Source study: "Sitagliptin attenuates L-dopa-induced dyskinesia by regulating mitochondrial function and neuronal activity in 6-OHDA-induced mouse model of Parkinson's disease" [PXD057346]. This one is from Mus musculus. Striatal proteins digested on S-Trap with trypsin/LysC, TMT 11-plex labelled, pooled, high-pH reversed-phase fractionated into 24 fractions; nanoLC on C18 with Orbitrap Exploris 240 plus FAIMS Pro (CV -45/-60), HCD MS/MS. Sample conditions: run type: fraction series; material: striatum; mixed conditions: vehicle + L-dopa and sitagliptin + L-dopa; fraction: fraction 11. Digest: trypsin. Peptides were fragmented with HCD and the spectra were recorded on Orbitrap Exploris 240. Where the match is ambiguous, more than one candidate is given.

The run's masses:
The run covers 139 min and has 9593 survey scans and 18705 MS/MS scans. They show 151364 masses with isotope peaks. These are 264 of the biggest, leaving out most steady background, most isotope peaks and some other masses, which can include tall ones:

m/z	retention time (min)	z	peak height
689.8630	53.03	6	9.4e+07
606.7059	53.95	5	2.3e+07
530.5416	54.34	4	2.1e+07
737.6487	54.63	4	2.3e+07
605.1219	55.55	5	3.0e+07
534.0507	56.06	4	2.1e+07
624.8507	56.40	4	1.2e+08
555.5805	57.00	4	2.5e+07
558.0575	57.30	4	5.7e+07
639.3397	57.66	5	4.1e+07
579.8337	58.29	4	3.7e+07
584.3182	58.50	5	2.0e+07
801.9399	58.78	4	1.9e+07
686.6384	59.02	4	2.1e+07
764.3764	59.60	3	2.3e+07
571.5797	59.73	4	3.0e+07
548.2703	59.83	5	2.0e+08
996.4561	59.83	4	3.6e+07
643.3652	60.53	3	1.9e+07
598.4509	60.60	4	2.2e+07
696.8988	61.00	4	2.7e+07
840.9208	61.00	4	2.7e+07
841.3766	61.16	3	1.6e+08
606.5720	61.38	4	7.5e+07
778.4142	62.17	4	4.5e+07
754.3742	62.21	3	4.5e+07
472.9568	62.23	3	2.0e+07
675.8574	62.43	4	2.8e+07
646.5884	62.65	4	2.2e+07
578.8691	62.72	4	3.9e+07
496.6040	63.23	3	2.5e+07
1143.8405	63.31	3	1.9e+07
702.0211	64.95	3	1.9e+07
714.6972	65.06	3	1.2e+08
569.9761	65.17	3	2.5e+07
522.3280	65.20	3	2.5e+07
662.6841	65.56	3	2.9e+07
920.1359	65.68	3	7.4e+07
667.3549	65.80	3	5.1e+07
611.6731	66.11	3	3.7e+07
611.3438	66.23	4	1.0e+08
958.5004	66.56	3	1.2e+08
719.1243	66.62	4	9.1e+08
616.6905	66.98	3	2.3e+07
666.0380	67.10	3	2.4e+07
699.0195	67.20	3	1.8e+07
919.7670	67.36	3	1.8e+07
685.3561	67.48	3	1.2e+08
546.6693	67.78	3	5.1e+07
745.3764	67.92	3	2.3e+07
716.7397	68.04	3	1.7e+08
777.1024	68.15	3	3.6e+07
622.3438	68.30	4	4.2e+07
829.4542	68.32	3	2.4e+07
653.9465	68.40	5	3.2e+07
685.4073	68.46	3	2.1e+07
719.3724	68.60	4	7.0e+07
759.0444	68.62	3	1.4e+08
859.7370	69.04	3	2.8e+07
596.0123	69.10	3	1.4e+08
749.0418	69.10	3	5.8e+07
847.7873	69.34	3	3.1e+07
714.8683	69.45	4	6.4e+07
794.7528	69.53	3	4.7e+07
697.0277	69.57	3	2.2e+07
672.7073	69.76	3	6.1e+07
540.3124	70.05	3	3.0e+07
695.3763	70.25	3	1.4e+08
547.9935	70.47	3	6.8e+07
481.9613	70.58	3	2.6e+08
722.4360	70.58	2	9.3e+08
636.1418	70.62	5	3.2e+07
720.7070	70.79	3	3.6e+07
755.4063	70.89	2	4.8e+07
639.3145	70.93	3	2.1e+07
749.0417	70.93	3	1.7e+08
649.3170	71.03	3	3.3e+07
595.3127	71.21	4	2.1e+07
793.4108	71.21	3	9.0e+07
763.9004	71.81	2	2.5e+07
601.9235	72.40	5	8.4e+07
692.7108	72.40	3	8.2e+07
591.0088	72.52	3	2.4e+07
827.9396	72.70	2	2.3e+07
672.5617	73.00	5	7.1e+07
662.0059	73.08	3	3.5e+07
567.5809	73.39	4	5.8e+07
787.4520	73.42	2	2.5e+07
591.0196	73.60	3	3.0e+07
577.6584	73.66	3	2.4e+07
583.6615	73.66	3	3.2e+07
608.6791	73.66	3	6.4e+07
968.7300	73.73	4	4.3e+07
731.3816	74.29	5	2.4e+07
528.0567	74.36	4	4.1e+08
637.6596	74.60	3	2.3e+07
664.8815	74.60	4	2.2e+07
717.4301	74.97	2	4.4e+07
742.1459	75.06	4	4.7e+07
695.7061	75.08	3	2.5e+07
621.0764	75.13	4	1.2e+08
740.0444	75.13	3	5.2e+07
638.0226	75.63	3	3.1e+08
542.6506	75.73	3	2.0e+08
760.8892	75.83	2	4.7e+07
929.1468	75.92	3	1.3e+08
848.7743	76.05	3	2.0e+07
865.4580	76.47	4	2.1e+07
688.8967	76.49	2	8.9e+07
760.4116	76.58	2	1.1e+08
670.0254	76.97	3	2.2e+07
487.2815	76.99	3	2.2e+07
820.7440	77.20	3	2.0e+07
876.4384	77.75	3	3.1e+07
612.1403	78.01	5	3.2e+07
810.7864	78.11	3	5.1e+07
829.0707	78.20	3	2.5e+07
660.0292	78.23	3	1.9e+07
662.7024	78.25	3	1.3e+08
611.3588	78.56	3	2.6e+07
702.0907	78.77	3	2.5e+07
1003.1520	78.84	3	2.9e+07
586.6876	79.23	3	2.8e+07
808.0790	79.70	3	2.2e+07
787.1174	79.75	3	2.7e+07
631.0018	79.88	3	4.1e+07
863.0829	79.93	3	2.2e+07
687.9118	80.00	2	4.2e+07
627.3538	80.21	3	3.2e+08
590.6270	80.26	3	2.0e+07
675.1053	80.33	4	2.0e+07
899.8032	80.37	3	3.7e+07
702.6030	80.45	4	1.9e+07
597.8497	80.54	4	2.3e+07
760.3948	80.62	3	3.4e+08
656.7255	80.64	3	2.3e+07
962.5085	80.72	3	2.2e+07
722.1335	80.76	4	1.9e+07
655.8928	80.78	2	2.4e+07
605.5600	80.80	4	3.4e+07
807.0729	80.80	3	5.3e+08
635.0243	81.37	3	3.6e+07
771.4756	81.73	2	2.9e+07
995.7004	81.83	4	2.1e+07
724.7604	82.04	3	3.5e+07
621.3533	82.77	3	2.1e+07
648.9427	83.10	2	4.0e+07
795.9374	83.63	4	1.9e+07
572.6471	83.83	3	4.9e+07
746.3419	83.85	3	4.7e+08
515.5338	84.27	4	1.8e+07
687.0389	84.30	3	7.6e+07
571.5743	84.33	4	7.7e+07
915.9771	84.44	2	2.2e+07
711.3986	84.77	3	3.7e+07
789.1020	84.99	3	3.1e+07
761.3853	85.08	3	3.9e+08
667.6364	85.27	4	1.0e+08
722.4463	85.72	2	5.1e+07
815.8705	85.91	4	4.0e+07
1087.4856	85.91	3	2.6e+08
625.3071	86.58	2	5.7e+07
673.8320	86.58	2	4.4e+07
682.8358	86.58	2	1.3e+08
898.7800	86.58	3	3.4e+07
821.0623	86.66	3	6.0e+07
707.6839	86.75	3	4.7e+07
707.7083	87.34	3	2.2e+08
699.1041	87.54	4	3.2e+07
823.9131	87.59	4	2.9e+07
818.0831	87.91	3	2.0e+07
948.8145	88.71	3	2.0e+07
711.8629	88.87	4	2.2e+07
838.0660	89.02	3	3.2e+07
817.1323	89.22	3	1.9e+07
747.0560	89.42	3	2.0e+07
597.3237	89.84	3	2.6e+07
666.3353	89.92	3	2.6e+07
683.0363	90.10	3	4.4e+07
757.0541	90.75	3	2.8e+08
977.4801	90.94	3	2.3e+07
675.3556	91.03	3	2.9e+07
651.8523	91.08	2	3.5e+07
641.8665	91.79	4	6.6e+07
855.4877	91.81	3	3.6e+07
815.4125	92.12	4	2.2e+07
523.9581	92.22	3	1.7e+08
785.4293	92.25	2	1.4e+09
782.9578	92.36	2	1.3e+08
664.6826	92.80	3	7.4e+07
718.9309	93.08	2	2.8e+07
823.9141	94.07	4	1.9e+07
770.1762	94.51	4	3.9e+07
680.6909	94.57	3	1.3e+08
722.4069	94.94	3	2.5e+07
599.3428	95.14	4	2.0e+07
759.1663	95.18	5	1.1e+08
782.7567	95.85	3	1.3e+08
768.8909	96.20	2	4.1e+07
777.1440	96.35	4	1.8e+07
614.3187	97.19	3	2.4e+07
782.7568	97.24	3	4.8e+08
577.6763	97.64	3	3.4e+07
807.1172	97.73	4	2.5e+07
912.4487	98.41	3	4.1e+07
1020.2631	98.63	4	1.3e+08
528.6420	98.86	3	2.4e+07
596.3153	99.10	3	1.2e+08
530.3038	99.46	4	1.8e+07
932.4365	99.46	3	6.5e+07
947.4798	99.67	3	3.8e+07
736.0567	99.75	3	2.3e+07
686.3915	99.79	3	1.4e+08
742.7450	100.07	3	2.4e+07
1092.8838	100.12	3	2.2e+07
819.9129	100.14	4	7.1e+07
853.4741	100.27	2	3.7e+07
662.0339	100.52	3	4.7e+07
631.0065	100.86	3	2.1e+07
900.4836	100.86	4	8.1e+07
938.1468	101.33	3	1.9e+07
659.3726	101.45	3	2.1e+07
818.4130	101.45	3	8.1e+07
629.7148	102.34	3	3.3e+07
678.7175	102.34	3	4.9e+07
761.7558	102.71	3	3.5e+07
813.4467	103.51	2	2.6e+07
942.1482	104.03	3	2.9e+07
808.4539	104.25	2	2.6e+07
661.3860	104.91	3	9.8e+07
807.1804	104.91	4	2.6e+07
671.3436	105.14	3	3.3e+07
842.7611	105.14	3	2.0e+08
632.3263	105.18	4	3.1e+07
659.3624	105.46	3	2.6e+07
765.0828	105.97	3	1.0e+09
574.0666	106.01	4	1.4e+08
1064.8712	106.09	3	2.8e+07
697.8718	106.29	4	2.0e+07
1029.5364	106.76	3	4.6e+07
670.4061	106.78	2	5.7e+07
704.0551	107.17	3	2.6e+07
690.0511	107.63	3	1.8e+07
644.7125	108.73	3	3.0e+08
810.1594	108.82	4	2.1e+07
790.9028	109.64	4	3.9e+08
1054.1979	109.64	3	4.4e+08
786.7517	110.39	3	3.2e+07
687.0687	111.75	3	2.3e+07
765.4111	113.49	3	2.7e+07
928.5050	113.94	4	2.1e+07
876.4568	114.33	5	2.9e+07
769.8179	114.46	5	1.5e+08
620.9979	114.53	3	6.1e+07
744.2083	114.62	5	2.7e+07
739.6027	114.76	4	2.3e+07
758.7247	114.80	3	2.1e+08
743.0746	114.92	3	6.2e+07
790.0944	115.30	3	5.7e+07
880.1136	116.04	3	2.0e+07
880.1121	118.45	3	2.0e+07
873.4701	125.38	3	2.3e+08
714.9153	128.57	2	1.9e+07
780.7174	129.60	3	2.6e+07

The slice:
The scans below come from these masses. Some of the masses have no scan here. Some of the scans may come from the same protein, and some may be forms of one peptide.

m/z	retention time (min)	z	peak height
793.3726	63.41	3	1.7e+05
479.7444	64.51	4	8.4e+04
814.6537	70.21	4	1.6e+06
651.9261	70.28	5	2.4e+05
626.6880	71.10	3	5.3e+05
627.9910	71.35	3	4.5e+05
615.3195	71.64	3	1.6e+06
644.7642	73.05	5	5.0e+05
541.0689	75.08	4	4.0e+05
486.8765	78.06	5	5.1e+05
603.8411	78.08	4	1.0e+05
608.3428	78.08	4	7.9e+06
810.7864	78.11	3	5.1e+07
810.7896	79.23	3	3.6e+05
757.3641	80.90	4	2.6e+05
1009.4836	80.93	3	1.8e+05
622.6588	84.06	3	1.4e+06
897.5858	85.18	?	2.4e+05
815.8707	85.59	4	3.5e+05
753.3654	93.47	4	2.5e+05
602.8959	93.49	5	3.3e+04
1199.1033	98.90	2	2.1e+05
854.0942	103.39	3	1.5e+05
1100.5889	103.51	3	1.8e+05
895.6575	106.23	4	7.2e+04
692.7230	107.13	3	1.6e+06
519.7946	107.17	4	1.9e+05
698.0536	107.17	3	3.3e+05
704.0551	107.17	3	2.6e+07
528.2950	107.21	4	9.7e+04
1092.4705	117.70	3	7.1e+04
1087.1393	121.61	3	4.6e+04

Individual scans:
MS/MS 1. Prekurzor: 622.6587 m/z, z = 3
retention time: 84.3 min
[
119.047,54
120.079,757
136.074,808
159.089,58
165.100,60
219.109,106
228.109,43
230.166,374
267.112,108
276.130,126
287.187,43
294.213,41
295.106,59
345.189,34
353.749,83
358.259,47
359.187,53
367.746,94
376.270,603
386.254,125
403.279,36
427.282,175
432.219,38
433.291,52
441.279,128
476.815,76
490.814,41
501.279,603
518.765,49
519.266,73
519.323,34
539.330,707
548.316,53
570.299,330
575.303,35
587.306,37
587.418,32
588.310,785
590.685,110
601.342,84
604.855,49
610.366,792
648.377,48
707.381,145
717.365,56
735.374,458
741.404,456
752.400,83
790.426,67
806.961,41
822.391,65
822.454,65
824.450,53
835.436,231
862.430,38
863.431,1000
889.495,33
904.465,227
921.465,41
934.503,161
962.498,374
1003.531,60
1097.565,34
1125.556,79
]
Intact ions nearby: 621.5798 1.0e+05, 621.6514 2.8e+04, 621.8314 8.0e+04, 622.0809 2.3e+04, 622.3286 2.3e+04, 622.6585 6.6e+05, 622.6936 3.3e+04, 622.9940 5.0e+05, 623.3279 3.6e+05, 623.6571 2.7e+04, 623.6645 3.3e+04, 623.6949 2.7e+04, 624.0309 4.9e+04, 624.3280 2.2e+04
Shortlist:
- [TMT6plex]-GVN[Deamidated]SFQVYMAYK[TMT6plex] - 99%
Peaks accounted for: y1 (376.270) | y2 (539.330) | y3 (610.366) | y4 (741.404) | y5 (904.465) | y6 (1003.531) | b1 (287.187) | b2 (386.254) | b3 (501.279) | b4 (588.310) | b5 (735.374) | b6 (863.431) | b7 (962.498) | b8 (1125.556) | b4-H2O (570.299) | b5-H2O (717.365) | a2 (358.259) | a5 (707.381) | a6 (835.436) | a7 (934.503) | a8 (1097.565) | int(YM-CO) (267.112) | int(FQ) (276.130) | int(YM) (295.106) | imm. F (120.079) | imm. Y (136.074) | intact tag (230.166)

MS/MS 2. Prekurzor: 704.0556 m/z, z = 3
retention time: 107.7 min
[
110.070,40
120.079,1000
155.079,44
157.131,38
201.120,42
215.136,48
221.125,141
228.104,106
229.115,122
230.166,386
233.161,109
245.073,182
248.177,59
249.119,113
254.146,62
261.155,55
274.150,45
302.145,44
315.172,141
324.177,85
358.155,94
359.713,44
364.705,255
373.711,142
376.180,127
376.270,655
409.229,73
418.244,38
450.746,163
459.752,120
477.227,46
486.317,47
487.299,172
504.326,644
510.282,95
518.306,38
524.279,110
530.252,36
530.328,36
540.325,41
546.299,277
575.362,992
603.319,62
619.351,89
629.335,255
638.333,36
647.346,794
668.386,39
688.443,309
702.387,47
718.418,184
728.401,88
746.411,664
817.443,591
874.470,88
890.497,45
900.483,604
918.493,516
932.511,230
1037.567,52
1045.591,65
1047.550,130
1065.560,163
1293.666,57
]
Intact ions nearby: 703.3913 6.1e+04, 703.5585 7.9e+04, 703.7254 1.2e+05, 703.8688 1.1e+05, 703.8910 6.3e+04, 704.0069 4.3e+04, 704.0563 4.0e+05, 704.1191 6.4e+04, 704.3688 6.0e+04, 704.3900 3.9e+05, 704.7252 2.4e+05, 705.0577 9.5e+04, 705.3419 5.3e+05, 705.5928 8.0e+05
Shortlist:
- [TMT6plex]-TSQTVATFLDELAQK[TMT6plex] - 99%
Peaks accounted for: y1 (376.270) | y2 (504.326) | y3 (575.362) | y4 (688.443) | y6 (932.511) | y7 (1045.591) | b2 (418.244) | b3 (546.299) | b4 (647.346) | b5 (746.411) | b6 (817.443) | b7 (918.493) | b8 (1065.560) | b10 (1293.666) | y2-H2O (486.317) | y2-NH3 (487.299) | b4-H2O (629.335) | b5-H2O (728.401) | b7-H2O (900.483) | b8-H2O (1047.550) | a3 (518.306) | a4 (619.351) | a5 (718.418) | a7 (890.497) | a8 (1037.567) | int(TV) (201.120) | int(TF-CO) (221.125) | int(LD) (229.115) | int(FL-CO) (233.161) | int(DE) (245.073) | int(TF) (249.119) | int(FL) (261.155) | int(LDE) (358.155) | int(FLD) (376.180) | int(TFLD) (477.227) | imm. F (120.079) | intact tag (230.166)

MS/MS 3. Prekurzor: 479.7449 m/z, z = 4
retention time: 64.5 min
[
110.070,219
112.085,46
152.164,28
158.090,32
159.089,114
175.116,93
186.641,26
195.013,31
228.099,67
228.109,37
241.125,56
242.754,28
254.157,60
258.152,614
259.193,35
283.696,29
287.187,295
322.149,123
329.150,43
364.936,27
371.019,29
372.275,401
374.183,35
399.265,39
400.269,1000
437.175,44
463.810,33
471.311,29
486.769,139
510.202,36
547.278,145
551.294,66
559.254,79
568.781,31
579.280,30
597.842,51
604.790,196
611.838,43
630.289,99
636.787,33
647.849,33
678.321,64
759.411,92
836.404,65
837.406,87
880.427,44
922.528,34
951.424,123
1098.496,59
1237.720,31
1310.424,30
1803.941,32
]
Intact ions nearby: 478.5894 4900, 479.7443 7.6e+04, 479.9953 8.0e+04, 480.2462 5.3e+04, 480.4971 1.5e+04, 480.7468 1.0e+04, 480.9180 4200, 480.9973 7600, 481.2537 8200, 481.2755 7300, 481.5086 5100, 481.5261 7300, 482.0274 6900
Shortlist:
- [TMT6plex]-GLPFDGRIHAWDM[Oxidation]R - 99%
Peaks accounted for: y1 (175.116) | y2 (322.149) | y3 (437.175) | y9++ (579.280) | y10++ (636.787) | b1 (287.187) | b2 (400.269) | b5 (759.411) | b7++ (486.769) | b9++ (611.838) | y1-NH3 (158.090) | y2-CH4SO (258.152) | y4-CH4SO (559.254) | y5-CH4SO (630.289) | y7-CH4SO (880.427) | y9-CH4SO++ (547.278) | y10-CH4SO++ (604.790) | a1 (259.193) | a2 (372.275) | int(DGR) (329.150) | int(HAWD) (510.202) | imm. H (110.070) | imm. R-NH3 (112.085) | imm. W (159.089)

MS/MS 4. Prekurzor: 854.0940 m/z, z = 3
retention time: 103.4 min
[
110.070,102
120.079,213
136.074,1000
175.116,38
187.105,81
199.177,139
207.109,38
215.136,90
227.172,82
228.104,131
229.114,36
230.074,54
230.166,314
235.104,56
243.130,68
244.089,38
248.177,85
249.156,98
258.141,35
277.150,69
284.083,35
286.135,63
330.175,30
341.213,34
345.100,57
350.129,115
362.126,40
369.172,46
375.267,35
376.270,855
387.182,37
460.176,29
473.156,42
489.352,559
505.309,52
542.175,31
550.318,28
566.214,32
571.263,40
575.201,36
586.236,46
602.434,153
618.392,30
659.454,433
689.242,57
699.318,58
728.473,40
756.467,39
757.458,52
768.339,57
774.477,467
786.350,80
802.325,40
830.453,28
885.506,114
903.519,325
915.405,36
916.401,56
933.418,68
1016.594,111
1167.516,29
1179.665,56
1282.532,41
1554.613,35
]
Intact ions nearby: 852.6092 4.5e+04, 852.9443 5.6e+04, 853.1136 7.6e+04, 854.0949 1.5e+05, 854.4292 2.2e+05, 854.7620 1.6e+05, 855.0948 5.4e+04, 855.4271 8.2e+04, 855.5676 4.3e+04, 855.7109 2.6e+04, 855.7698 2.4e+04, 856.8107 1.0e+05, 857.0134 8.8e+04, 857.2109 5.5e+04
Shortlist:
- IINDDQSFYADVYLEDGLIK[TMT6plex] - 99%
Peaks accounted for: y1 (376.270) | y2 (489.352) | y3 (602.434) | y4 (659.454) | y5 (774.477) | y6 (903.519) | y7 (1016.594) | y8 (1179.665) | b2 (227.172) | b3 (341.213) | b5 (571.263) | b6 (699.318) | b7 (786.350) | b8 (933.418) | b10 (1167.516) | b11 (1282.532) | y5-H2O (756.467) | y5-NH3 (757.458) | y6-H2O (885.506) | b7-H2O (768.339) | b8-H2O (915.405) | a2 (199.177) | int(SF-CO) (207.109) | int(LE-CO) (215.136) | int(ND) (230.074) | int(SF) (235.104) | int(LE) (243.130) | int(DQ) (244.089) | int(YL-CO) (249.156) | int(YL) (277.150) | int(ADV) (286.135) | int(NDD) (345.100) | int(YAD) (350.129) | int(NDDQ) (473.156) | imm. F (120.079) | imm. Y (136.074) | intact tag (230.166)

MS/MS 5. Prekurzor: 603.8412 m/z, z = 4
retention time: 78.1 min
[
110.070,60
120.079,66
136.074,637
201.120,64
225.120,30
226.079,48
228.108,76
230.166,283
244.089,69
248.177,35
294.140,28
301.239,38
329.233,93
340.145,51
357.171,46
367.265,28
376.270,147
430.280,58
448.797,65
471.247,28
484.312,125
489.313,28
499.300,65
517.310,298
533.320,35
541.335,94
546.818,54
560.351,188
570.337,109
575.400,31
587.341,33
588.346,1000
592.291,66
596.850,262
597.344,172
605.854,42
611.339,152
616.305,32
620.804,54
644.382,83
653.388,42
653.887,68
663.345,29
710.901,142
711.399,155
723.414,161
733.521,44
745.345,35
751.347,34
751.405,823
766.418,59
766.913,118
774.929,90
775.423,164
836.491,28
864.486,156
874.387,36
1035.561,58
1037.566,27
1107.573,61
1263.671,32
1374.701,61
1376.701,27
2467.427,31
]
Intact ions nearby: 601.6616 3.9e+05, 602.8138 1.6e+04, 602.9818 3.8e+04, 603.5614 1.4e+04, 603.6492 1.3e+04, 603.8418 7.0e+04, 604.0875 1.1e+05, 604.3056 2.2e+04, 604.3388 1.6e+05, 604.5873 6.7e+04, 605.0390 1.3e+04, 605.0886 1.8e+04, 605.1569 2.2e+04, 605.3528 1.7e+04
Shortlist:
- [TMT6plex]-VTSAYLQDIE[Dehydrated]NAYK[TMT6plex]K[TMT6plex] - 85%
Peaks accounted for: y1 (376.270) | y2 (733.521) | y2++ (367.265) | y3++ (448.797) | y4++ (484.312) | y5++ (541.335) | y6++ (596.850) | y7++ (653.388) | y8++ (710.901) | y9++ (774.929) | b1 (329.233) | b2 (430.280) | b3 (517.310) | b4 (588.346) | b5 (751.405) | b6 (864.486) | b8 (1107.573) | y7-H2O++ (644.382) | y9-NH3++ (766.418) | b3-H2O (499.300) | b4-H2O (570.337) | a1 (301.239) | a3 (489.313) | a4 (560.351) | a5 (723.414) | a6 (836.491) | int(IE[Dehydrated]) (225.120) | int(E[Dehydrated]N) (226.079) | int(QD) (244.089) | int(DIE[Dehydrated]) (340.145) | int(LQD) (357.171) | imm. Y (136.074) | intact tag (230.166) | y8++ M+1 (711.399)

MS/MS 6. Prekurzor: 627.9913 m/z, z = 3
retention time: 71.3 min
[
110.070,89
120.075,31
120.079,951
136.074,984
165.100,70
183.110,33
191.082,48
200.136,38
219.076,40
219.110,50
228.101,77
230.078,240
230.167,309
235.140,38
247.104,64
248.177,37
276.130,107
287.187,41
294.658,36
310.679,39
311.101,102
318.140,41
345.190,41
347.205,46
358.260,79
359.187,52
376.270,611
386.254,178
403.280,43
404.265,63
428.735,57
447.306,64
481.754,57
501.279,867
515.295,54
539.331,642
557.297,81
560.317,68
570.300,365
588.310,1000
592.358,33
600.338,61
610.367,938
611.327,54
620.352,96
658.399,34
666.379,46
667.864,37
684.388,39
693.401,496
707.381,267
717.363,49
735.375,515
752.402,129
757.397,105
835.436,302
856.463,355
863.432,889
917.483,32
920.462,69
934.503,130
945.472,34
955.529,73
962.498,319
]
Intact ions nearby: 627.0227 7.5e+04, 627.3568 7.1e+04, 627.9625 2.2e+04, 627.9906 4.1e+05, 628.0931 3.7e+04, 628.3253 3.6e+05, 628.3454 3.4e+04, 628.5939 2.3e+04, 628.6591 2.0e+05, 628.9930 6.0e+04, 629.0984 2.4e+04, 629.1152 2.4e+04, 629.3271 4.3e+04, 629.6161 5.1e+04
Against scan 1, this peptide measures about 16.00 Da heavier. The peaks in common include scan 1's b3, b4, b5, b6, b7, y1, y2 and y3. Moved by the same mass: scan 1's y4 to 757.397, y5 to 920.462.
Shortlist:
- [TMT6plex]-GVN[Deamidated]SFQVYM[Oxidation]AYK[TMT6plex] - 99%
Peaks accounted for: y1 (376.270) | y2 (539.331) | y3 (610.367) | y4 (757.397) | y5 (920.462) | b1 (287.187) | b2 (386.254) | b3 (501.279) | b4 (588.310) | b5 (735.375) | b6 (863.432) | b7 (962.498) | y3-H2O (592.358) | y4-CH4SO (693.401) | y5-CH4SO (856.463) | y6-CH4SO (955.529) | b4-H2O (570.300) | b5-H2O (717.363) | b7-NH3 (945.472) | a2 (358.260) | a4 (560.317) | a5 (707.381) | a6 (835.436) | a7 (934.503) | int(M[Oxidation]A-CO) (191.082) | int(M[Oxidation]A) (219.076) | int(FQ) (276.130) | int(YM[Oxidation]) (311.101) | imm. F (120.079) | imm. Y (136.074) | intact tag (230.167)

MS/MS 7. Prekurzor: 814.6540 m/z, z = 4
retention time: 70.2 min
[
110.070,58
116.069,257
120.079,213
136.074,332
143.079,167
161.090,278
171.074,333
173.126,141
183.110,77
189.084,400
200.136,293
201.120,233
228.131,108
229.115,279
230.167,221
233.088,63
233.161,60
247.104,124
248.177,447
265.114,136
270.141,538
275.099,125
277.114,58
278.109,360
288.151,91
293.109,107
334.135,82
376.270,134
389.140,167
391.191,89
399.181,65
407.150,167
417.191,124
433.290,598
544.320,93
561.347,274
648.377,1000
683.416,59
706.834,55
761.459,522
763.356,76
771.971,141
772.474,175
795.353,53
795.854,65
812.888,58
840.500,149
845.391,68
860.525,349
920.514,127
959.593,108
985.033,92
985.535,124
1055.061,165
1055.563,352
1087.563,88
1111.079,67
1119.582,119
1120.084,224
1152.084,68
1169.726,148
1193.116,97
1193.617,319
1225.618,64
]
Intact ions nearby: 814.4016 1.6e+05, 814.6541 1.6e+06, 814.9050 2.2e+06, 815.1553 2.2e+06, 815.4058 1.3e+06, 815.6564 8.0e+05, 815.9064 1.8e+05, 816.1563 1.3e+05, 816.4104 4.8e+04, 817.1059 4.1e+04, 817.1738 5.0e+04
Shortlist:
- [TMT6plex]-STVEYNIFEGM[Oxidation]EC[Carbamidomethyl]HGSPLVVISQGK[TMT6plex] - 90%
Peaks accounted for: y1 (376.270) | y2 (433.290) | y3 (561.347) | y4 (648.377) | y5 (761.459) | y6 (860.525) | y7 (959.593) | y9 (1169.726) | y3-NH3 (544.320) | int(FEG) (334.135) | int(EYN-H2O) (389.140) | int(YNI) (391.191) | int(EYN) (407.150) | imm. H (110.070) | imm. F (120.079) | imm. Y (136.074) | intact tag (230.167)

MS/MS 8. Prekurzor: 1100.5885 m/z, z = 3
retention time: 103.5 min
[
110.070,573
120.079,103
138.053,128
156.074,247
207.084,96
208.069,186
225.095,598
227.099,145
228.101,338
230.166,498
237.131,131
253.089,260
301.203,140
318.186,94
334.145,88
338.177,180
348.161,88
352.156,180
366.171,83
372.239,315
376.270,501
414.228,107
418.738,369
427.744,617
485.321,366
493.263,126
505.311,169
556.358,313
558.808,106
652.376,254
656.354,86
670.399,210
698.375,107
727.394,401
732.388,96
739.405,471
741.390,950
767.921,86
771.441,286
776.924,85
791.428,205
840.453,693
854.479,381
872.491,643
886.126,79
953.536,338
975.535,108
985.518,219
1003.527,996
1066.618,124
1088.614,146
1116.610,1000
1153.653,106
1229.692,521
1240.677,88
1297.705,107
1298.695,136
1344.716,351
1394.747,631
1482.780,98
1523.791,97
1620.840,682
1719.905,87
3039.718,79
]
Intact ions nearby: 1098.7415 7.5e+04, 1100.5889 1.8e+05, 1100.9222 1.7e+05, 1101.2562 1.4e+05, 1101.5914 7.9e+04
Shortlist:
- [TMT6plex]-AALAGGTTMIIDHVVPEPGSSLLTSFEK[TMT6plex] - 99%
Peaks accounted for: y1 (376.270) | y2 (505.311) | y3 (652.376) | y4 (739.405) | y5 (840.453) | y6 (953.536) | y7 (1066.618) | y8 (1153.653) | y9 (1240.677) | y10 (1297.705) | y11 (1394.747) | y12 (1523.791) | y13 (1620.840) | y14 (1719.905) | b1 (301.203) | b2 (372.239) | b3 (485.321) | b4 (556.358) | b6 (670.399) | b7 (771.441) | b8 (872.491) | b9 (1003.527) | b10 (1116.610) | b11 (1229.692) | b12 (1344.716) | b13++ (741.390) | b8-H2O (854.479) | b9-H2O (985.518) | b13-H2O++ (732.388) | a9 (975.535) | a10 (1088.614) | int(DH-CO) (225.095) | int(PE) (227.099) | int(HV) (237.131) | int(DH) (253.089) | int(DHV) (352.156) | int(IDH) (366.171) | imm. H (110.070) | imm. F (120.079) | intact tag (230.166)

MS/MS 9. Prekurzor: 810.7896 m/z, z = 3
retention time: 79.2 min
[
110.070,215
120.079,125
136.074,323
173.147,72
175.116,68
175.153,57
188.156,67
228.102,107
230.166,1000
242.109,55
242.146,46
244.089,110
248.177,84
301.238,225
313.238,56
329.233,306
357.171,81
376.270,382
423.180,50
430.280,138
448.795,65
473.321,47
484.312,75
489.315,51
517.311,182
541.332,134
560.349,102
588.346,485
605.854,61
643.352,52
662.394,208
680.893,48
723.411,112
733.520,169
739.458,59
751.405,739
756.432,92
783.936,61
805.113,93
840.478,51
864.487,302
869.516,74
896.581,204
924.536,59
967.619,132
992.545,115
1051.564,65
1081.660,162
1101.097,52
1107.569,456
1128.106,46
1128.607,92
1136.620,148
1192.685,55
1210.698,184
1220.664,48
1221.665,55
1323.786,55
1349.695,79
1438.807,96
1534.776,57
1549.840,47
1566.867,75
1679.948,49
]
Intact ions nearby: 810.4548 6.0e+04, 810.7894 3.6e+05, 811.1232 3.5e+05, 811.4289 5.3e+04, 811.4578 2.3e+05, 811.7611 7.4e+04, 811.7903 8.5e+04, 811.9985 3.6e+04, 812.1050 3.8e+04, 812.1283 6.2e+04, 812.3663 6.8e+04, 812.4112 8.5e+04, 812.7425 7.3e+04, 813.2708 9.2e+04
Against scan 5, the neutral mass is about 18.01 Da heavier. Recurring here: scan 5's b5, b6, b8, y1, y2, y3++, y4++ and y5++. Moved by the same mass, divided by the ion's charge: that scan's y6++ to 605.854, y7++ to 662.394, y9++ to 783.936.
Shortlist:
- [TMT6plex]-VTSAYLQDIENAYK[TMT6plex]K[TMT6plex] - 99%
Peaks accounted for: y1 (376.270) | y2 (733.520) | y3 (896.581) | y3++ (448.795) | y4 (967.619) | y4++ (484.312) | y5 (1081.660) | y5++ (541.332) | y6 (1210.698) | y6++ (605.854) | y7 (1323.786) | y7++ (662.394) | y8 (1438.807) | y9 (1566.867) | y9++ (783.936) | y10 (1679.948) | y10++ (840.478) | y14++ (1051.564) | b1 (329.233) | b2 (430.280) | b3 (517.311) | b4 (588.346) | b5 (751.405) | b6 (864.487) | b7 (992.545) | b8 (1107.569) | b9 (1220.664) | b10 (1349.695) | b12 (1534.776) | y6-H2O (1192.685) | y9-NH3 (1549.840) | a1 (301.238) | a3 (489.315) | a4 (560.349) | a5 (723.411) | prec-NH3+++ (805.113) | int(LQ) (242.146) | int(QD) (244.089) | int(LQD) (357.171) | int(TSAY) (423.180) | imm. Y (136.074) | intact tag (230.166) | b9 M+1 (1221.665)

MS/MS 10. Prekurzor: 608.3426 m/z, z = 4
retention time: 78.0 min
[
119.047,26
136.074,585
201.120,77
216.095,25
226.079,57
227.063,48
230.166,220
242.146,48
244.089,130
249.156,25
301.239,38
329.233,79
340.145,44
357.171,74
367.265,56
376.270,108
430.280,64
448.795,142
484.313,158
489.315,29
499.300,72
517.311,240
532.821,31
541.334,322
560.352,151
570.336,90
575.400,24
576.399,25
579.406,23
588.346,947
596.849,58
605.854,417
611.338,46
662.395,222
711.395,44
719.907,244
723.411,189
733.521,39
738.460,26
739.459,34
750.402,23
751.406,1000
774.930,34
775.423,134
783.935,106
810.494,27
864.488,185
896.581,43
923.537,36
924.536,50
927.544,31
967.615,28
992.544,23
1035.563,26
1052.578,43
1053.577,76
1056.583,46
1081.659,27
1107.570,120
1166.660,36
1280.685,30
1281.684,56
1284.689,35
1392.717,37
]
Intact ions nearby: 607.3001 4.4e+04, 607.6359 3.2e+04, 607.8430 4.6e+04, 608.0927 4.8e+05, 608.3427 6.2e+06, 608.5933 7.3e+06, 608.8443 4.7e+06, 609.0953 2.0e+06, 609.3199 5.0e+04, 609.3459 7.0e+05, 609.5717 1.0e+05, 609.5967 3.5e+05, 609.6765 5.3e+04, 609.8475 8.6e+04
The same neutral mass as scan 9, at another charge. The peaks in common include that scan's y3++, y4, y4++, y5, y5++, y6++, y7++ and y9++.
Shortlist:
- [TMT6plex]-VTSAYLQDIENAYK[TMT6plex]K[TMT6plex] - 99%
Peaks accounted for: y1 (376.270) | y2 (733.521) | y2++ (367.265) | y3 (896.581) | y3++ (448.795) | y4 (967.615) | y4++ (484.313) | y5 (1081.659) | y5++ (541.334) | y6++ (605.854) | y7++ (662.395) | y8++ (719.907) | y9++ (783.935) | b1 (329.233) | b2 (430.280) | b3 (517.311) | b4 (588.346) | b5 (751.406) | b6 (864.488) | b7 (992.544) | b8 (1107.570) | y5-NH3++ (532.821) | y6-H2O++ (596.849) | y8-NH3++ (711.395) | y9-H2O++ (774.930) | y9-NH3++ (775.423) | b3-H2O (499.300) | b4-H2O (570.336) | a1 (301.239) | a3 (489.315) | a4 (560.352) | a5 (723.411) | int(QD-CO) (216.095) | int(LQ) (242.146) | int(QD) (244.089) | int(LQD) (357.171) | imm. Y (136.074) | intact tag (230.166)

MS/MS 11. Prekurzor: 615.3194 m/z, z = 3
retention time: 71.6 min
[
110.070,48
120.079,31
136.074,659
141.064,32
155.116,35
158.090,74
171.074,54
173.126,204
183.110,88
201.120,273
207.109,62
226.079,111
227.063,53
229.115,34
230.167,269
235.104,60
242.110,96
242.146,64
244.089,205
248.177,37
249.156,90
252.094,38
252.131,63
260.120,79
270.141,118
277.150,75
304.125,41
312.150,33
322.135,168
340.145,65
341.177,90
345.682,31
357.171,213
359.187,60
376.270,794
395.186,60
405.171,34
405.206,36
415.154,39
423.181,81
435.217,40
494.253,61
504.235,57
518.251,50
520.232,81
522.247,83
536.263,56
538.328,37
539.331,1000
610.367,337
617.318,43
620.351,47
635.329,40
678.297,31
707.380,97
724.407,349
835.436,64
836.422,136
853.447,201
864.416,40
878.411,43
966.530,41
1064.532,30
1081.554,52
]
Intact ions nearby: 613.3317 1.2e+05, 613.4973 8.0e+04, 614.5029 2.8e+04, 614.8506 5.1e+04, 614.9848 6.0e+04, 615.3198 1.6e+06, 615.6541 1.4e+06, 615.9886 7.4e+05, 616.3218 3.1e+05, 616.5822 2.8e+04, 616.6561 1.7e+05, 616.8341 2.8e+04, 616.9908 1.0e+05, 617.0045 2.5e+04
Shortlist:
- VTSAYLQDIENAYK[TMT6plex] - 99%
Peaks accounted for: y1 (376.270) | y2 (539.331) | y3 (610.367) | y4 (724.407) | y5 (853.447) | y6 (966.530) | y7 (1081.554) | b2 (201.120) | b4 (359.187) | b5 (522.247) | b6 (635.329) | b8 (878.411) | y4-NH3 (707.380) | y5-H2O (835.436) | y5-NH3 (836.422) | y7-NH3 (1064.532) | y13-NH3++ (864.416) | b2-H2O (183.110) | b3-H2O (270.141) | b4-H2O (341.177) | b5-H2O (504.235) | b6-H2O (617.318) | a2 (173.126) | a5 (494.253) | int(AY-CO) (207.109) | int(DI) (229.115) | int(AY) (235.104) | int(TSA-H2O) (242.110) | int(LQ) (242.146) | int(QD) (244.089) | int(YL-CO) (249.156) | int(TSA) (260.120) | int(YL) (277.150) | int(SAY-H2O) (304.125) | int(SAY) (322.135) | int(LQD) (357.171) | int(YLQ) (405.206) | int(TSAY) (423.181) | int(SAYL) (435.217) | int(YLQD) (520.232) | imm. Y (136.074) | intact tag (230.167)

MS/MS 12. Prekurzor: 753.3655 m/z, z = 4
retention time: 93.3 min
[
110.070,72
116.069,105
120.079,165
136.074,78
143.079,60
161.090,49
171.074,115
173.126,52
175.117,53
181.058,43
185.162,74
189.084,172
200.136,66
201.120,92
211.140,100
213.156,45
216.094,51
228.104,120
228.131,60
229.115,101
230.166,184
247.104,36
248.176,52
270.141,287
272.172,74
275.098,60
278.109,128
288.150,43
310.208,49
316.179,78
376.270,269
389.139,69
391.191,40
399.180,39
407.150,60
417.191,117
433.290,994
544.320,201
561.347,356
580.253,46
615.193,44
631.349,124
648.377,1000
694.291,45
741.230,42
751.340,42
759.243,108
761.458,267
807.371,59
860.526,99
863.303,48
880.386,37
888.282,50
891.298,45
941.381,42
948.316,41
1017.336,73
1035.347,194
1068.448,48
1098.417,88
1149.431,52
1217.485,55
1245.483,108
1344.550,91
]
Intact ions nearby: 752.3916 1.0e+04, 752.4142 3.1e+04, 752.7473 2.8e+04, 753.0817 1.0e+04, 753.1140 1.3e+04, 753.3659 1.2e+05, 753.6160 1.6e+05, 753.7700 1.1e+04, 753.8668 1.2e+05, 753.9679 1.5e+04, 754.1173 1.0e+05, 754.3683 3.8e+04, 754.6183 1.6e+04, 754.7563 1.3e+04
Against scan 7, the neutral mass is about 245.15 Da lighter. Recurring here: that scan's y1, y2, y3, y4, y5 and y6.
Shortlist:
- STVEYNIFEGMEC[Carbamidomethyl]HGSPLVVISQGK[TMT6plex] - 90%
Peaks accounted for: y1 (376.270) | y2 (433.290) | y3 (561.347) | y4 (648.377) | y5 (761.458) | y6 (860.526) | b2 (189.084) | b3 (288.150) | b4 (417.191) | b5 (580.253) | b6 (694.291) | b7 (807.371) | y3-NH3 (544.320) | y4-NH3 (631.349) | y4-NH3++ (316.179) | b2-H2O (171.074) | b3-H2O (270.141) | b4-H2O (399.180) | a2 (161.090) | int(TV-CO) (173.126) | int(LV-CO) (185.162) | int(NI-CO) (200.136) | int(TV) (201.120) | int(PL) (211.140) | int(LV) (213.156) | int(SQ) (216.094) | int(NI) (228.131) | int(VE) (229.115) | int(YN) (278.109) | int(PLV) (310.208) | int(EYN-H2O) (389.139) | int(YNI) (391.191) | int(EYN) (407.150) | imm. H (110.070) | imm. F (120.079) | imm. Y (136.074) | intact tag (230.166)

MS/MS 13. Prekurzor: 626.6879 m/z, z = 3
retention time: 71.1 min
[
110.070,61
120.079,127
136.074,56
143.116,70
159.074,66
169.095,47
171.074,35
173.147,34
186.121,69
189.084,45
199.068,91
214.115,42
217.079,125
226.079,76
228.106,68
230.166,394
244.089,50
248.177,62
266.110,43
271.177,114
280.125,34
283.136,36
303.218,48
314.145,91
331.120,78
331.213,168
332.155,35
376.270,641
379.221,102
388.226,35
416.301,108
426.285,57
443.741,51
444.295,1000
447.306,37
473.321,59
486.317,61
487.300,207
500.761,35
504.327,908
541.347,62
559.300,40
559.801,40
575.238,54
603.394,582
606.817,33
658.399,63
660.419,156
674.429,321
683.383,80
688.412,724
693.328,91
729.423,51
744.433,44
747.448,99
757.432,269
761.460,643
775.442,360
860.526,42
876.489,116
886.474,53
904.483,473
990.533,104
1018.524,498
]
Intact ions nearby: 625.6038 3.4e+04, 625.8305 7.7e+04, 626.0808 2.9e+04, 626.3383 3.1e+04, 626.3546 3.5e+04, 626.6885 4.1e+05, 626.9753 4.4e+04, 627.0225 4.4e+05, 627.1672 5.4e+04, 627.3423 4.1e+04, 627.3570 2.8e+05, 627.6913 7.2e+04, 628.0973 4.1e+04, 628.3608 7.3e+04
Shortlist:
- [TMT6plex]-TLPFSENVSAVQK[TMT6plex] - 99%
Peaks accounted for: y1 (376.270) | y2 (504.327) | y3 (603.394) | y4 (674.429) | y5 (761.460) | y6 (860.526) | b1 (331.213) | b2 (444.295) | b3 (541.347) | b4 (688.412) | b5 (775.442) | b6 (904.483) | b7 (1018.524) | y2-H2O (486.317) | y2-NH3 (487.300) | y5-NH3 (744.433) | b2-H2O (426.285) | b5-H2O (757.432) | b6-H2O (886.474) | a1 (303.218) | a2 (416.301) | a4 (660.419) | a5 (747.448) | a6 (876.489) | a7 (990.533) | int(SA) (159.074) | int(NV-CO) (186.121) | int(SE-CO) (189.084) | int(SE-H2O) (199.068) | int(NV) (214.115) | int(SE) (217.079) | int(EN-H2O) (226.079) | int(EN) (244.089) | int(PFS-H2O) (314.145) | int(SEN) (331.120) | int(PFS) (332.155) | int(PFSEN) (575.238) | imm. F (120.079) | intact tag (230.166)

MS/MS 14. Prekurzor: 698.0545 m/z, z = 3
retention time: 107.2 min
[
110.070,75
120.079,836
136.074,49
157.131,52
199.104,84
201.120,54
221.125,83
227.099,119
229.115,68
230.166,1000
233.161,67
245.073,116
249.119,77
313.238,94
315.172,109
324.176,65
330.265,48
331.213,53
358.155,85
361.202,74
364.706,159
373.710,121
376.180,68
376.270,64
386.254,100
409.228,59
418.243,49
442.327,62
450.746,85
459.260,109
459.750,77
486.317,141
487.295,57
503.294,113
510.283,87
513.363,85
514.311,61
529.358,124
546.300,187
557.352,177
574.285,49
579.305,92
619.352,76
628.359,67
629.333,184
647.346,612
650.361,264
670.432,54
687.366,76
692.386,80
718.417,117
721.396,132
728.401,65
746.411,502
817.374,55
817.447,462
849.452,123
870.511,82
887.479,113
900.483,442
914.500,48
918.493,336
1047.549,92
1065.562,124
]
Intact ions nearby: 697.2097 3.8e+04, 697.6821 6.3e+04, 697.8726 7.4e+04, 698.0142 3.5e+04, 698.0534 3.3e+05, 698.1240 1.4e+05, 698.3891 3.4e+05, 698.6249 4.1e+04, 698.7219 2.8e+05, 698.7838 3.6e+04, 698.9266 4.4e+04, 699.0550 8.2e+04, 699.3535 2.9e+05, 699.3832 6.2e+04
Shortlist: unidentified

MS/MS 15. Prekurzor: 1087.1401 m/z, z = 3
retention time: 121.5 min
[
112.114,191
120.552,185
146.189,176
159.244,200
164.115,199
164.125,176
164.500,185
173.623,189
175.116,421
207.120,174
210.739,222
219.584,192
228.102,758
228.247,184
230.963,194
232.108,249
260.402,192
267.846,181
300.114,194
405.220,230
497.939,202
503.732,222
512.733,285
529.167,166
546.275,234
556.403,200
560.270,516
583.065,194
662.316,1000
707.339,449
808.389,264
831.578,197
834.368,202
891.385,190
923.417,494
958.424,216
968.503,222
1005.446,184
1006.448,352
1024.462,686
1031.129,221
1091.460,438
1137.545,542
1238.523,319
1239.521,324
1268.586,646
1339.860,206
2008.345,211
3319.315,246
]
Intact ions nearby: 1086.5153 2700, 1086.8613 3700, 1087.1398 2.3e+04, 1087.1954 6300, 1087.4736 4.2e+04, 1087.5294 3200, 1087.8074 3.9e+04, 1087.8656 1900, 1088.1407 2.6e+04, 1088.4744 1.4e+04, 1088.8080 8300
Shortlist:
- [TMT6plex]-YDQATDTIMC[Carbamidomethyl]VTESIFSSM[Oxidation]GDAGEMVR - 90%
Peaks accounted for: y1 (175.116) | y3 (405.220) | y6 (662.316) | y8 (834.368) | b4 (707.339) | b5 (808.389) | b6 (923.417) | b7 (1024.462) | b8 (1137.545) | b9 (1268.586) | y11-CH4SO (1091.460) | y12-CH4SO (1238.523) | b7-H2O (1006.448) | y12-CH4SO M+1 (1239.521)

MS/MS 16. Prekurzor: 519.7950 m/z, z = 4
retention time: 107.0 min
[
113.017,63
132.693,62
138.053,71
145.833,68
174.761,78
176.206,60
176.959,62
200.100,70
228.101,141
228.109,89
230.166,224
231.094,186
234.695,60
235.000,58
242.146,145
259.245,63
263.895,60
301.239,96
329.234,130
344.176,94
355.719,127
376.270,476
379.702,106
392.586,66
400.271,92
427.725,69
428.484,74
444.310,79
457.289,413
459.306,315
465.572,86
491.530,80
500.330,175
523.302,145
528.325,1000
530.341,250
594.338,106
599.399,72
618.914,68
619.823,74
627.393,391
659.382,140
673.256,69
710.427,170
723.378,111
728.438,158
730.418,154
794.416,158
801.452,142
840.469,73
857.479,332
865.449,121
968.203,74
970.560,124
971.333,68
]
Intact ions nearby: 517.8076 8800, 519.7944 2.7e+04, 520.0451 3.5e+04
Shortlist:
- [TMT6plex]-VAGAVTELIQAAEAM[Oxidation]K[TMT6plex] - 99%
Peaks accounted for: y1 (376.270) | y2 (523.302) | y3 (594.338) | y4 (723.378) | y5 (794.416) | y6 (865.449) | b1 (329.234) | b2 (400.271) | b3 (457.289) | b4 (528.325) | b5 (627.393) | b6 (728.438) | b7 (857.479) | b8 (970.560) | y2-CH4SO (459.306) | y3-CH4SO (530.341) | y4-CH4SO (659.382) | y5-CH4SO (730.418) | y6-CH4SO (801.452) | b6-H2O (710.427) | a1 (301.239) | a4 (500.330) | a5 (599.399) | int(QA) (200.100) | int(TE) (231.094) | int(IQ) (242.146) | int(TEL) (344.176) | intact tag (230.166)

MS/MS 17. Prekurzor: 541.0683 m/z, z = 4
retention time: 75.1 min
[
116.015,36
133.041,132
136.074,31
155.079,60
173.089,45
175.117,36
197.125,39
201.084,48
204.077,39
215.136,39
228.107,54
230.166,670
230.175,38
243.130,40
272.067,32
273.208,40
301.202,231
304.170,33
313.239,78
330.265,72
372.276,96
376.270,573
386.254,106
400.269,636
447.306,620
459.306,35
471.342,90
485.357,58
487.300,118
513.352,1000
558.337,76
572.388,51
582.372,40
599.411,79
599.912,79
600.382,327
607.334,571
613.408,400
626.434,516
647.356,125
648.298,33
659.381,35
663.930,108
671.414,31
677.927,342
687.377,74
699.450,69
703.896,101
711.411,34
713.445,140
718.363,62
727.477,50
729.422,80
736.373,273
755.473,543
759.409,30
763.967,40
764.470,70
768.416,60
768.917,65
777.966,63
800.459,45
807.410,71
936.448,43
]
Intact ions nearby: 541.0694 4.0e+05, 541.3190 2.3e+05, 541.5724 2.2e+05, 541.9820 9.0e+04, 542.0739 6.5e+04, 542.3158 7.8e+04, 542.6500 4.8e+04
Shortlist:
- [TMT6plex]-AVILELK[TMT6plex]EAEC[Carbamidomethyl]AK[TMT6plex] - 99%
Peaks accounted for: y1 (376.270) | y2 (447.306) | y3 (607.334) | y3++ (304.170) | y4 (736.373) | y5 (807.410) | y6 (936.448) | y7++ (647.356) | y8++ (703.896) | y9++ (768.416) | b1 (301.202) | b2 (400.269) | b3 (513.352) | b4 (626.434) | b5 (755.473) | b7++ (613.408) | b8++ (677.927) | b9++ (713.445) | b10++ (777.966) | y4-H2O (718.363) | y9-H2O++ (759.409) | a1 (273.208) | a2 (372.276) | a3 (485.357) | a5 (727.477) | int(EA-CO) (173.089) | int(EA) (201.084) | int(LE-CO) (215.136) | int(LE) (243.130) | int(K[TMT6plex]E-CO) (459.306) | int(LK[TMT6plex]) (471.342) | int(K[TMT6plex]E) (487.300) | int(K[TMT6plex]EA) (558.337) | int(ELK[TMT6plex]-H2O) (582.372) | int(ELK[TMT6plex]) (600.382) | int(LK[TMT6plex]EA) (671.414) | int(K[TMT6plex]EAE) (687.377) | int(ELK[TMT6plex]E) (729.422) | imm. C(cam) (133.041) | intact tag (230.166) | y9++ M+1 (768.917)

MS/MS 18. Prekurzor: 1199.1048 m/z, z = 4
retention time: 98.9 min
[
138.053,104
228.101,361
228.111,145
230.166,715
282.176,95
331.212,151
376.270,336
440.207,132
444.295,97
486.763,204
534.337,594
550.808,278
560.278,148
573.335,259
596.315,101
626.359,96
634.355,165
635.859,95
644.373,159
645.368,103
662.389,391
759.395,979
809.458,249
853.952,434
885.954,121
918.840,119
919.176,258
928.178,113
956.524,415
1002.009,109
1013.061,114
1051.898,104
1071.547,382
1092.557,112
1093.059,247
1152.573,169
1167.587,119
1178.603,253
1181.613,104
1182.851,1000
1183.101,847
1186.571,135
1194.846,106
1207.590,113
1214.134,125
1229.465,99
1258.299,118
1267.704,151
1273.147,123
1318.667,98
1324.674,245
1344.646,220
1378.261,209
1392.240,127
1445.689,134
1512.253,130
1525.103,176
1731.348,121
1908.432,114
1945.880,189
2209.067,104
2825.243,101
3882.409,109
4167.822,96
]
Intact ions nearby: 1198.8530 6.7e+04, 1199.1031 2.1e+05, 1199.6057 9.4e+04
Shortlist:
- [TMT6plex]-TIEAN[Deamidated]GRM[Oxidation]VIPGGIDVNTYLQK[TMT6plex]PSQGMTSADDFFQGTK[TMT6plex] at M+2 - 90%
Peaks accounted for: y1 (376.270) | y3 (534.337) | y4 (662.389) | y5 (809.458) | y6 (956.524) | y7 (1071.547) | y8 (1186.571) | y10 (1344.646) | y11 (1445.689) | y16 (1945.880) | b1 (331.212) | b2 (444.295) | b3 (573.335) | b4 (644.373) | b5 (759.395) | b7++ (486.763) | b8++ (560.278) | b15++ (885.954) | y4-NH3 (645.368) | y18-NH3++ (1207.590) | b4-H2O (626.359) | b10-CH4SO (1267.704) | int(PGGID) (440.207) | intact tag (230.166)

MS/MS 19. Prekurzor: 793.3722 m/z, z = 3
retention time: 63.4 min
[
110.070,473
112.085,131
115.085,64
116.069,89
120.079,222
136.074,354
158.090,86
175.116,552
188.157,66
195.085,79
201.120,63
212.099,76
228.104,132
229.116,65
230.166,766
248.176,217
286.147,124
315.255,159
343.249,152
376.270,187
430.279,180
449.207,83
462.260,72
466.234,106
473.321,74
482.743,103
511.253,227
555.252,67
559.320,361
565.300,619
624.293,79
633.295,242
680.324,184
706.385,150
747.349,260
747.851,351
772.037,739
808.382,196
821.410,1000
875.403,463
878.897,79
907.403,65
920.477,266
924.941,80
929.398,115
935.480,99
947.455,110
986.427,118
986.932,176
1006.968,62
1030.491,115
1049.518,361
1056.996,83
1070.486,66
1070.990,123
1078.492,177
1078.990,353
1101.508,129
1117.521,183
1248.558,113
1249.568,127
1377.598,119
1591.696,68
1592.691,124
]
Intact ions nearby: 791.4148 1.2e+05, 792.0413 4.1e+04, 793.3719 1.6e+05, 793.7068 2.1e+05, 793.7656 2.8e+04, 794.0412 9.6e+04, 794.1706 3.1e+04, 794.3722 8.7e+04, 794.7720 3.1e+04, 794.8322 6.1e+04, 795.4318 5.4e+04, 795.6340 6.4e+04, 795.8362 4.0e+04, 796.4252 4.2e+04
Shortlist:
- [TMT6plex]-LSEFDVEM[Oxidation]SMRQDVYQR - 75%
- [TMT6plex]-LSEFDVEMSM[Oxidation]RQDVYQR - 20%
The doubt is over which residue is modified.
Peaks accounted for, assuming the first: y1 (175.116) | y3 (466.234) | y4 (565.300) | y5 (680.324) | y6 (808.382) | y7++ (482.743) | b1 (343.249) | b2 (430.279) | b3 (559.320) | b4 (706.385) | b5 (821.410) | b6 (920.477) | b7 (1049.518) | b13++ (907.403) | y1-NH3 (158.090) | y2-NH3 (286.147) | y3-NH3 (449.207) | y7-NH3 (947.455) | y8-NH3 (1078.492) | a1 (315.255) | prec-CH4SO+++ (772.037) | int(VE-CO) (201.120) | int(VE) (229.116) | imm. R-NH3 (112.085) | imm. F (120.079) | imm. Y (136.074) | intact tag (230.166)

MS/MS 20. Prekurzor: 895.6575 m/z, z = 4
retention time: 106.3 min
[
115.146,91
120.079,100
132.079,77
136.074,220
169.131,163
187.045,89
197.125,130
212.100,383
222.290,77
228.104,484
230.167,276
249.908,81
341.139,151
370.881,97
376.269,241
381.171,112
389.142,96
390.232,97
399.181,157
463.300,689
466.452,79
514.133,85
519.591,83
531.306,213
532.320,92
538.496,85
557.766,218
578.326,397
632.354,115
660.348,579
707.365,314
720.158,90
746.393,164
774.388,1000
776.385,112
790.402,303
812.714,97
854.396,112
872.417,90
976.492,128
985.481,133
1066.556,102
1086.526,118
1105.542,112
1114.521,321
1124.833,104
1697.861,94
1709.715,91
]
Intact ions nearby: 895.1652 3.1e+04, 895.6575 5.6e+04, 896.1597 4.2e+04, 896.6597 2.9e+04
Shortlist:
- [TMT6plex]-GMLENPNEPVSDLSYFDC[Carbamidomethyl]IESVM[Oxidation]EN[Deamidated]SK[TMT6plex] - 90%
Peaks accounted for: y1 (376.269) | y2 (463.300) | y3 (578.326) | y4 (707.365) | y5 (854.396) | b3 (531.306) | b4 (660.348) | b5 (774.388) | b7 (985.481) | b8 (1114.521) | y5-CH4SO (790.402) | y7-CH4SO (976.492) | y8-CH4SO (1105.542) | a2 (390.232) | a4 (632.354) | a5 (746.393) | a8 (1086.526) | int(PV-CO) (169.131) | int(PV) (197.125) | int(NP) (212.100) | int(ENP) (341.139) | int(DC[Carbamidomethyl]I) (389.142) | int(PVSD) (399.181) | imm. F (120.079) | imm. Y (136.074) | intact tag (230.167)

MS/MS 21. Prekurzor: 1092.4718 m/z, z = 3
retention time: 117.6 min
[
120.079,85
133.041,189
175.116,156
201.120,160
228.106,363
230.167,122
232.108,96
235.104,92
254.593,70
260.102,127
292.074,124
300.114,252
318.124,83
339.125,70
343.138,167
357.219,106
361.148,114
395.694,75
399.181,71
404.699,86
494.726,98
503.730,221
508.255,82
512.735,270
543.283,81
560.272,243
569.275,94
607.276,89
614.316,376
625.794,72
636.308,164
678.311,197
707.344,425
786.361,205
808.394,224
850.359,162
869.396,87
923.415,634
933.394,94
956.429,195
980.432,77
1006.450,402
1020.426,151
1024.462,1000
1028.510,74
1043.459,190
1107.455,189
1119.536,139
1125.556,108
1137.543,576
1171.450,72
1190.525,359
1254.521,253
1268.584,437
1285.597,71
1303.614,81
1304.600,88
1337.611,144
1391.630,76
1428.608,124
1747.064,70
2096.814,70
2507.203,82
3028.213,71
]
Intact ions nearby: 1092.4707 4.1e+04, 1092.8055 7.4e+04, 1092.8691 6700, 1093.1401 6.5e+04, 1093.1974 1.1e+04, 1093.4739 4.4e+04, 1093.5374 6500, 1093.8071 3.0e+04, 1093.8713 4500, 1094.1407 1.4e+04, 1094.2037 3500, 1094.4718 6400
Against scan 15, the neutral mass is about 16.00 Da heavier. Shared peaks include scan 15's b4, b5, b6, b7, b8, b9 and y1. Shifted by that mass: that scan's y6 to 678.311, y8 to 850.359.
Shortlist:
- [TMT6plex]-YDQATDTIMC[Carbamidomethyl]VTESIFSSM[Oxidation]GDAGEM[Oxidation]VR - 99%
Peaks accounted for: y1 (175.116) | y5 (607.276) | y6 (678.311) | y8 (850.359) | y11 (1171.450) | b2 (508.255) | b3 (636.308) | b4 (707.344) | b5 (808.394) | b6 (923.415) | b7 (1024.462) | b8 (1137.543) | b9 (1268.584) | b10 (1428.608) | y3-CH4SO (357.219) | y5-CH4SO (543.283) | y6-CH4SO (614.316) | y8-CH4SO (786.361) | y9-CH4SO (933.394) | y10-CH4SO (1020.426) | y11-CH4SO (1107.455) | y12-CH4SO (1254.521) | b7-H2O (1006.450) | b8-H2O (1119.536) | int(VT) (201.120) | int(C[Carbamidomethyl]V-CO) (232.108) | int(FS) (235.104) | int(C[Carbamidomethyl]V) (260.102) | int(MC[Carbamidomethyl]) (292.074) | int(TDT-H2O) (300.114) | int(TDT) (318.124) | int(C[Carbamidomethyl]VT-H2O) (343.138) | int(C[Carbamidomethyl]VT) (361.148) | imm. F (120.079) | imm. C(cam) (133.041) | intact tag (230.167)

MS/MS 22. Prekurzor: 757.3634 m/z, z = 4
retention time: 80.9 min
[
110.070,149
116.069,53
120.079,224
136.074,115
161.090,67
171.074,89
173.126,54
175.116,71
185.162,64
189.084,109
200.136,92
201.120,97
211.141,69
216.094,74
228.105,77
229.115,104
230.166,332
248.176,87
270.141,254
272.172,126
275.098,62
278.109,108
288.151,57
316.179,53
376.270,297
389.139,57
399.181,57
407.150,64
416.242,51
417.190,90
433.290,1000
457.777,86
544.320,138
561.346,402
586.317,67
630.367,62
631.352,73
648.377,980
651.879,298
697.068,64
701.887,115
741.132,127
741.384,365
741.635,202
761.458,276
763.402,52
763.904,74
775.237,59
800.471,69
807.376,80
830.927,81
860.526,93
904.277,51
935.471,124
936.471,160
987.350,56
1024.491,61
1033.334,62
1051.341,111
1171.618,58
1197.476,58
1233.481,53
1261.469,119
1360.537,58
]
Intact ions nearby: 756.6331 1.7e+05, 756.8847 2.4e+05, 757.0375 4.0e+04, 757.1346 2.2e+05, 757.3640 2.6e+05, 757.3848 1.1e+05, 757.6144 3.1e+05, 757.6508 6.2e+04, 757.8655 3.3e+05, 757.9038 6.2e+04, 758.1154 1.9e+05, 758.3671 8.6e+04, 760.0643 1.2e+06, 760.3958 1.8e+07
Relative to scan 7, the neutral mass is about 229.16 Da lighter. Recurring here: scan 7's y1, y2, y3, y4, y5 and y6.
Shortlist:
- STVEYNIFEGM[Oxidation]EC[Carbamidomethyl]HGSPLVVISQGK[TMT6plex] - 90%
Peaks accounted for: y1 (376.270) | y2 (433.290) | y3 (561.346) | y4 (648.377) | y5 (761.458) | y6 (860.526) | b2 (189.084) | b3 (288.151) | b4 (417.190) | b7 (807.376) | y3-NH3 (544.320) | y4-H2O (630.367) | y4-NH3 (631.352) | y4-NH3++ (316.179) | b2-H2O (171.074) | b3-H2O (270.141) | b4-H2O (399.181) | a2 (161.090) | int(TV-CO) (173.126) | int(TV) (201.120) | int(PL) (211.141) | int(SQ) (216.094) | int(VE) (229.115) | int(YN) (278.109) | int(EYN-H2O) (389.139) | int(EYN) (407.150) | imm. H (110.070) | imm. F (120.079) | imm. Y (136.074) | intact tag (230.166)

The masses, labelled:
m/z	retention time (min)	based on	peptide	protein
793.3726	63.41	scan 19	[TMT6plex]-LSEFDVEM[Oxidation]SMRQDVYQR (site uncertain)	Thop1
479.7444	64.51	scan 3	[TMT6plex]-GLPFDGRIHAWDM[Oxidation]R	Thop1
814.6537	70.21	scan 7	[TMT6plex]-STVEYNIFEGM[Oxidation]EC[Carbamidomethyl]HGSPLVVISQGK[TMT6plex]	Crmp1
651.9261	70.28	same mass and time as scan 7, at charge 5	[TMT6plex]-STVEYNIFEGM[Oxidation]EC[Carbamidomethyl]HGSPLVVISQGK[TMT6plex]	Crmp1
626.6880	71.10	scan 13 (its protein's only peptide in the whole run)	[TMT6plex]-TLPFSENVSAVQK[TMT6plex]	Pkn2 (rests on one peptide)
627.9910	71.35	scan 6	[TMT6plex]-GVN[Deamidated]SFQVYM[Oxidation]AYK[TMT6plex]	Crmp1
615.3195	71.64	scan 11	VTSAYLQDIENAYK[TMT6plex]	Ndufa10
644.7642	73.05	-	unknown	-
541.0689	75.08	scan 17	[TMT6plex]-AVILELK[TMT6plex]EAEC[Carbamidomethyl]AK[TMT6plex]	Thop1
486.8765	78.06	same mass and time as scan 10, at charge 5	[TMT6plex]-VTSAYLQDIENAYK[TMT6plex]K[TMT6plex]	Ndufa10
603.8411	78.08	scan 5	[TMT6plex]-VTSAYLQDIE[Dehydrated]NAYK[TMT6plex]K[TMT6plex]	Ndufa10
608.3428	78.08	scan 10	[TMT6plex]-VTSAYLQDIENAYK[TMT6plex]K[TMT6plex]	Ndufa10
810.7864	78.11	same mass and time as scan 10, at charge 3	[TMT6plex]-VTSAYLQDIENAYK[TMT6plex]K[TMT6plex]	Ndufa10
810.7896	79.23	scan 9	[TMT6plex]-VTSAYLQDIENAYK[TMT6plex]K[TMT6plex]	Ndufa10
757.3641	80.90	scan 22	STVEYNIFEGM[Oxidation]EC[Carbamidomethyl]HGSPLVVISQGK[TMT6plex]	Crmp1
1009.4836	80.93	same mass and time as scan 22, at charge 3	STVEYNIFEGM[Oxidation]EC[Carbamidomethyl]HGSPLVVISQGK[TMT6plex]	Crmp1
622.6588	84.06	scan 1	[TMT6plex]-GVN[Deamidated]SFQVYMAYK[TMT6plex]	Crmp1
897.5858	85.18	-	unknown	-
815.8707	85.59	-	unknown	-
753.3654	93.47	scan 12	STVEYNIFEGMEC[Carbamidomethyl]HGSPLVVISQGK[TMT6plex]	Crmp1
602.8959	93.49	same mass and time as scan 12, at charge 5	STVEYNIFEGMEC[Carbamidomethyl]HGSPLVVISQGK[TMT6plex]	Crmp1
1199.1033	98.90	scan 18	[TMT6plex]-TIEAN[Deamidated]GRM[Oxidation]VIPGGIDVNTYLQK[TMT6plex]PSQGMTSADDFFQGTK[TMT6plex] at M+2	Crmp1
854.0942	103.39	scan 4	IINDDQSFYADVYLEDGLIK[TMT6plex]	Crmp1
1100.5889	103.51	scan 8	[TMT6plex]-AALAGGTTMIIDHVVPEPGSSLLTSFEK[TMT6plex]	Crmp1
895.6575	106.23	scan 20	[TMT6plex]-GMLENPNEPVSDLSYFDC[Carbamidomethyl]IESVM[Oxidation]EN[Deamidated]SK[TMT6plex]	Tln2
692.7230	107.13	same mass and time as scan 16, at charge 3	[TMT6plex]-VAGAVTELIQAAEAM[Oxidation]K[TMT6plex]	Tln2
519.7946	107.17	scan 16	[TMT6plex]-VAGAVTELIQAAEAM[Oxidation]K[TMT6plex]	Tln2
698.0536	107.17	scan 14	unknown	-
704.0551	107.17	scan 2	[TMT6plex]-TSQTVATFLDELAQK[TMT6plex]	Thop1
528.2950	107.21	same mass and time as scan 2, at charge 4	[TMT6plex]-TSQTVATFLDELAQK[TMT6plex]	Thop1
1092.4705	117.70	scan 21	[TMT6plex]-YDQATDTIMC[Carbamidomethyl]VTESIFSSM[Oxidation]GDAGEM[Oxidation]VR	Tln2
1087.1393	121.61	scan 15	[TMT6plex]-YDQATDTIMC[Carbamidomethyl]VTESIFSSM[Oxidation]GDAGEMVR	Tln2

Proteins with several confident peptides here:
- Scans 1, 4, 6, 7, 8, 12, 18 and 22: 5 peptides of Dihydropyrimidinase-related protein 1 (Crmp1, P97427). These scans cover residues 24-43, 57-122, 160-171 and 427-451 of its 572 residues.
- Scans 2, 3, 17 and 19: 4 peptides of Thimet oligopeptidase (Thop1, Q8C1A5). These scans cover residues 105-121, 287-301, 311-323 and 325-338 of its 687 residues.
- Scans 5, 9, 10 and 11: 2 peptides of NADH dehydrogenase [ubiquinone] 1 alpha subcomplex subunit 10, mitochondrial (Ndufa10, Q99LC3). These scans cover residues 229-243 of its 355 residues.
- Scans 15, 16, 20 and 21: 3 peptides of Talin-2 (Tln2, Q71LX4). These scans cover residues 802-828, 1378-1404 and 2188-2203 of its 2375 residues.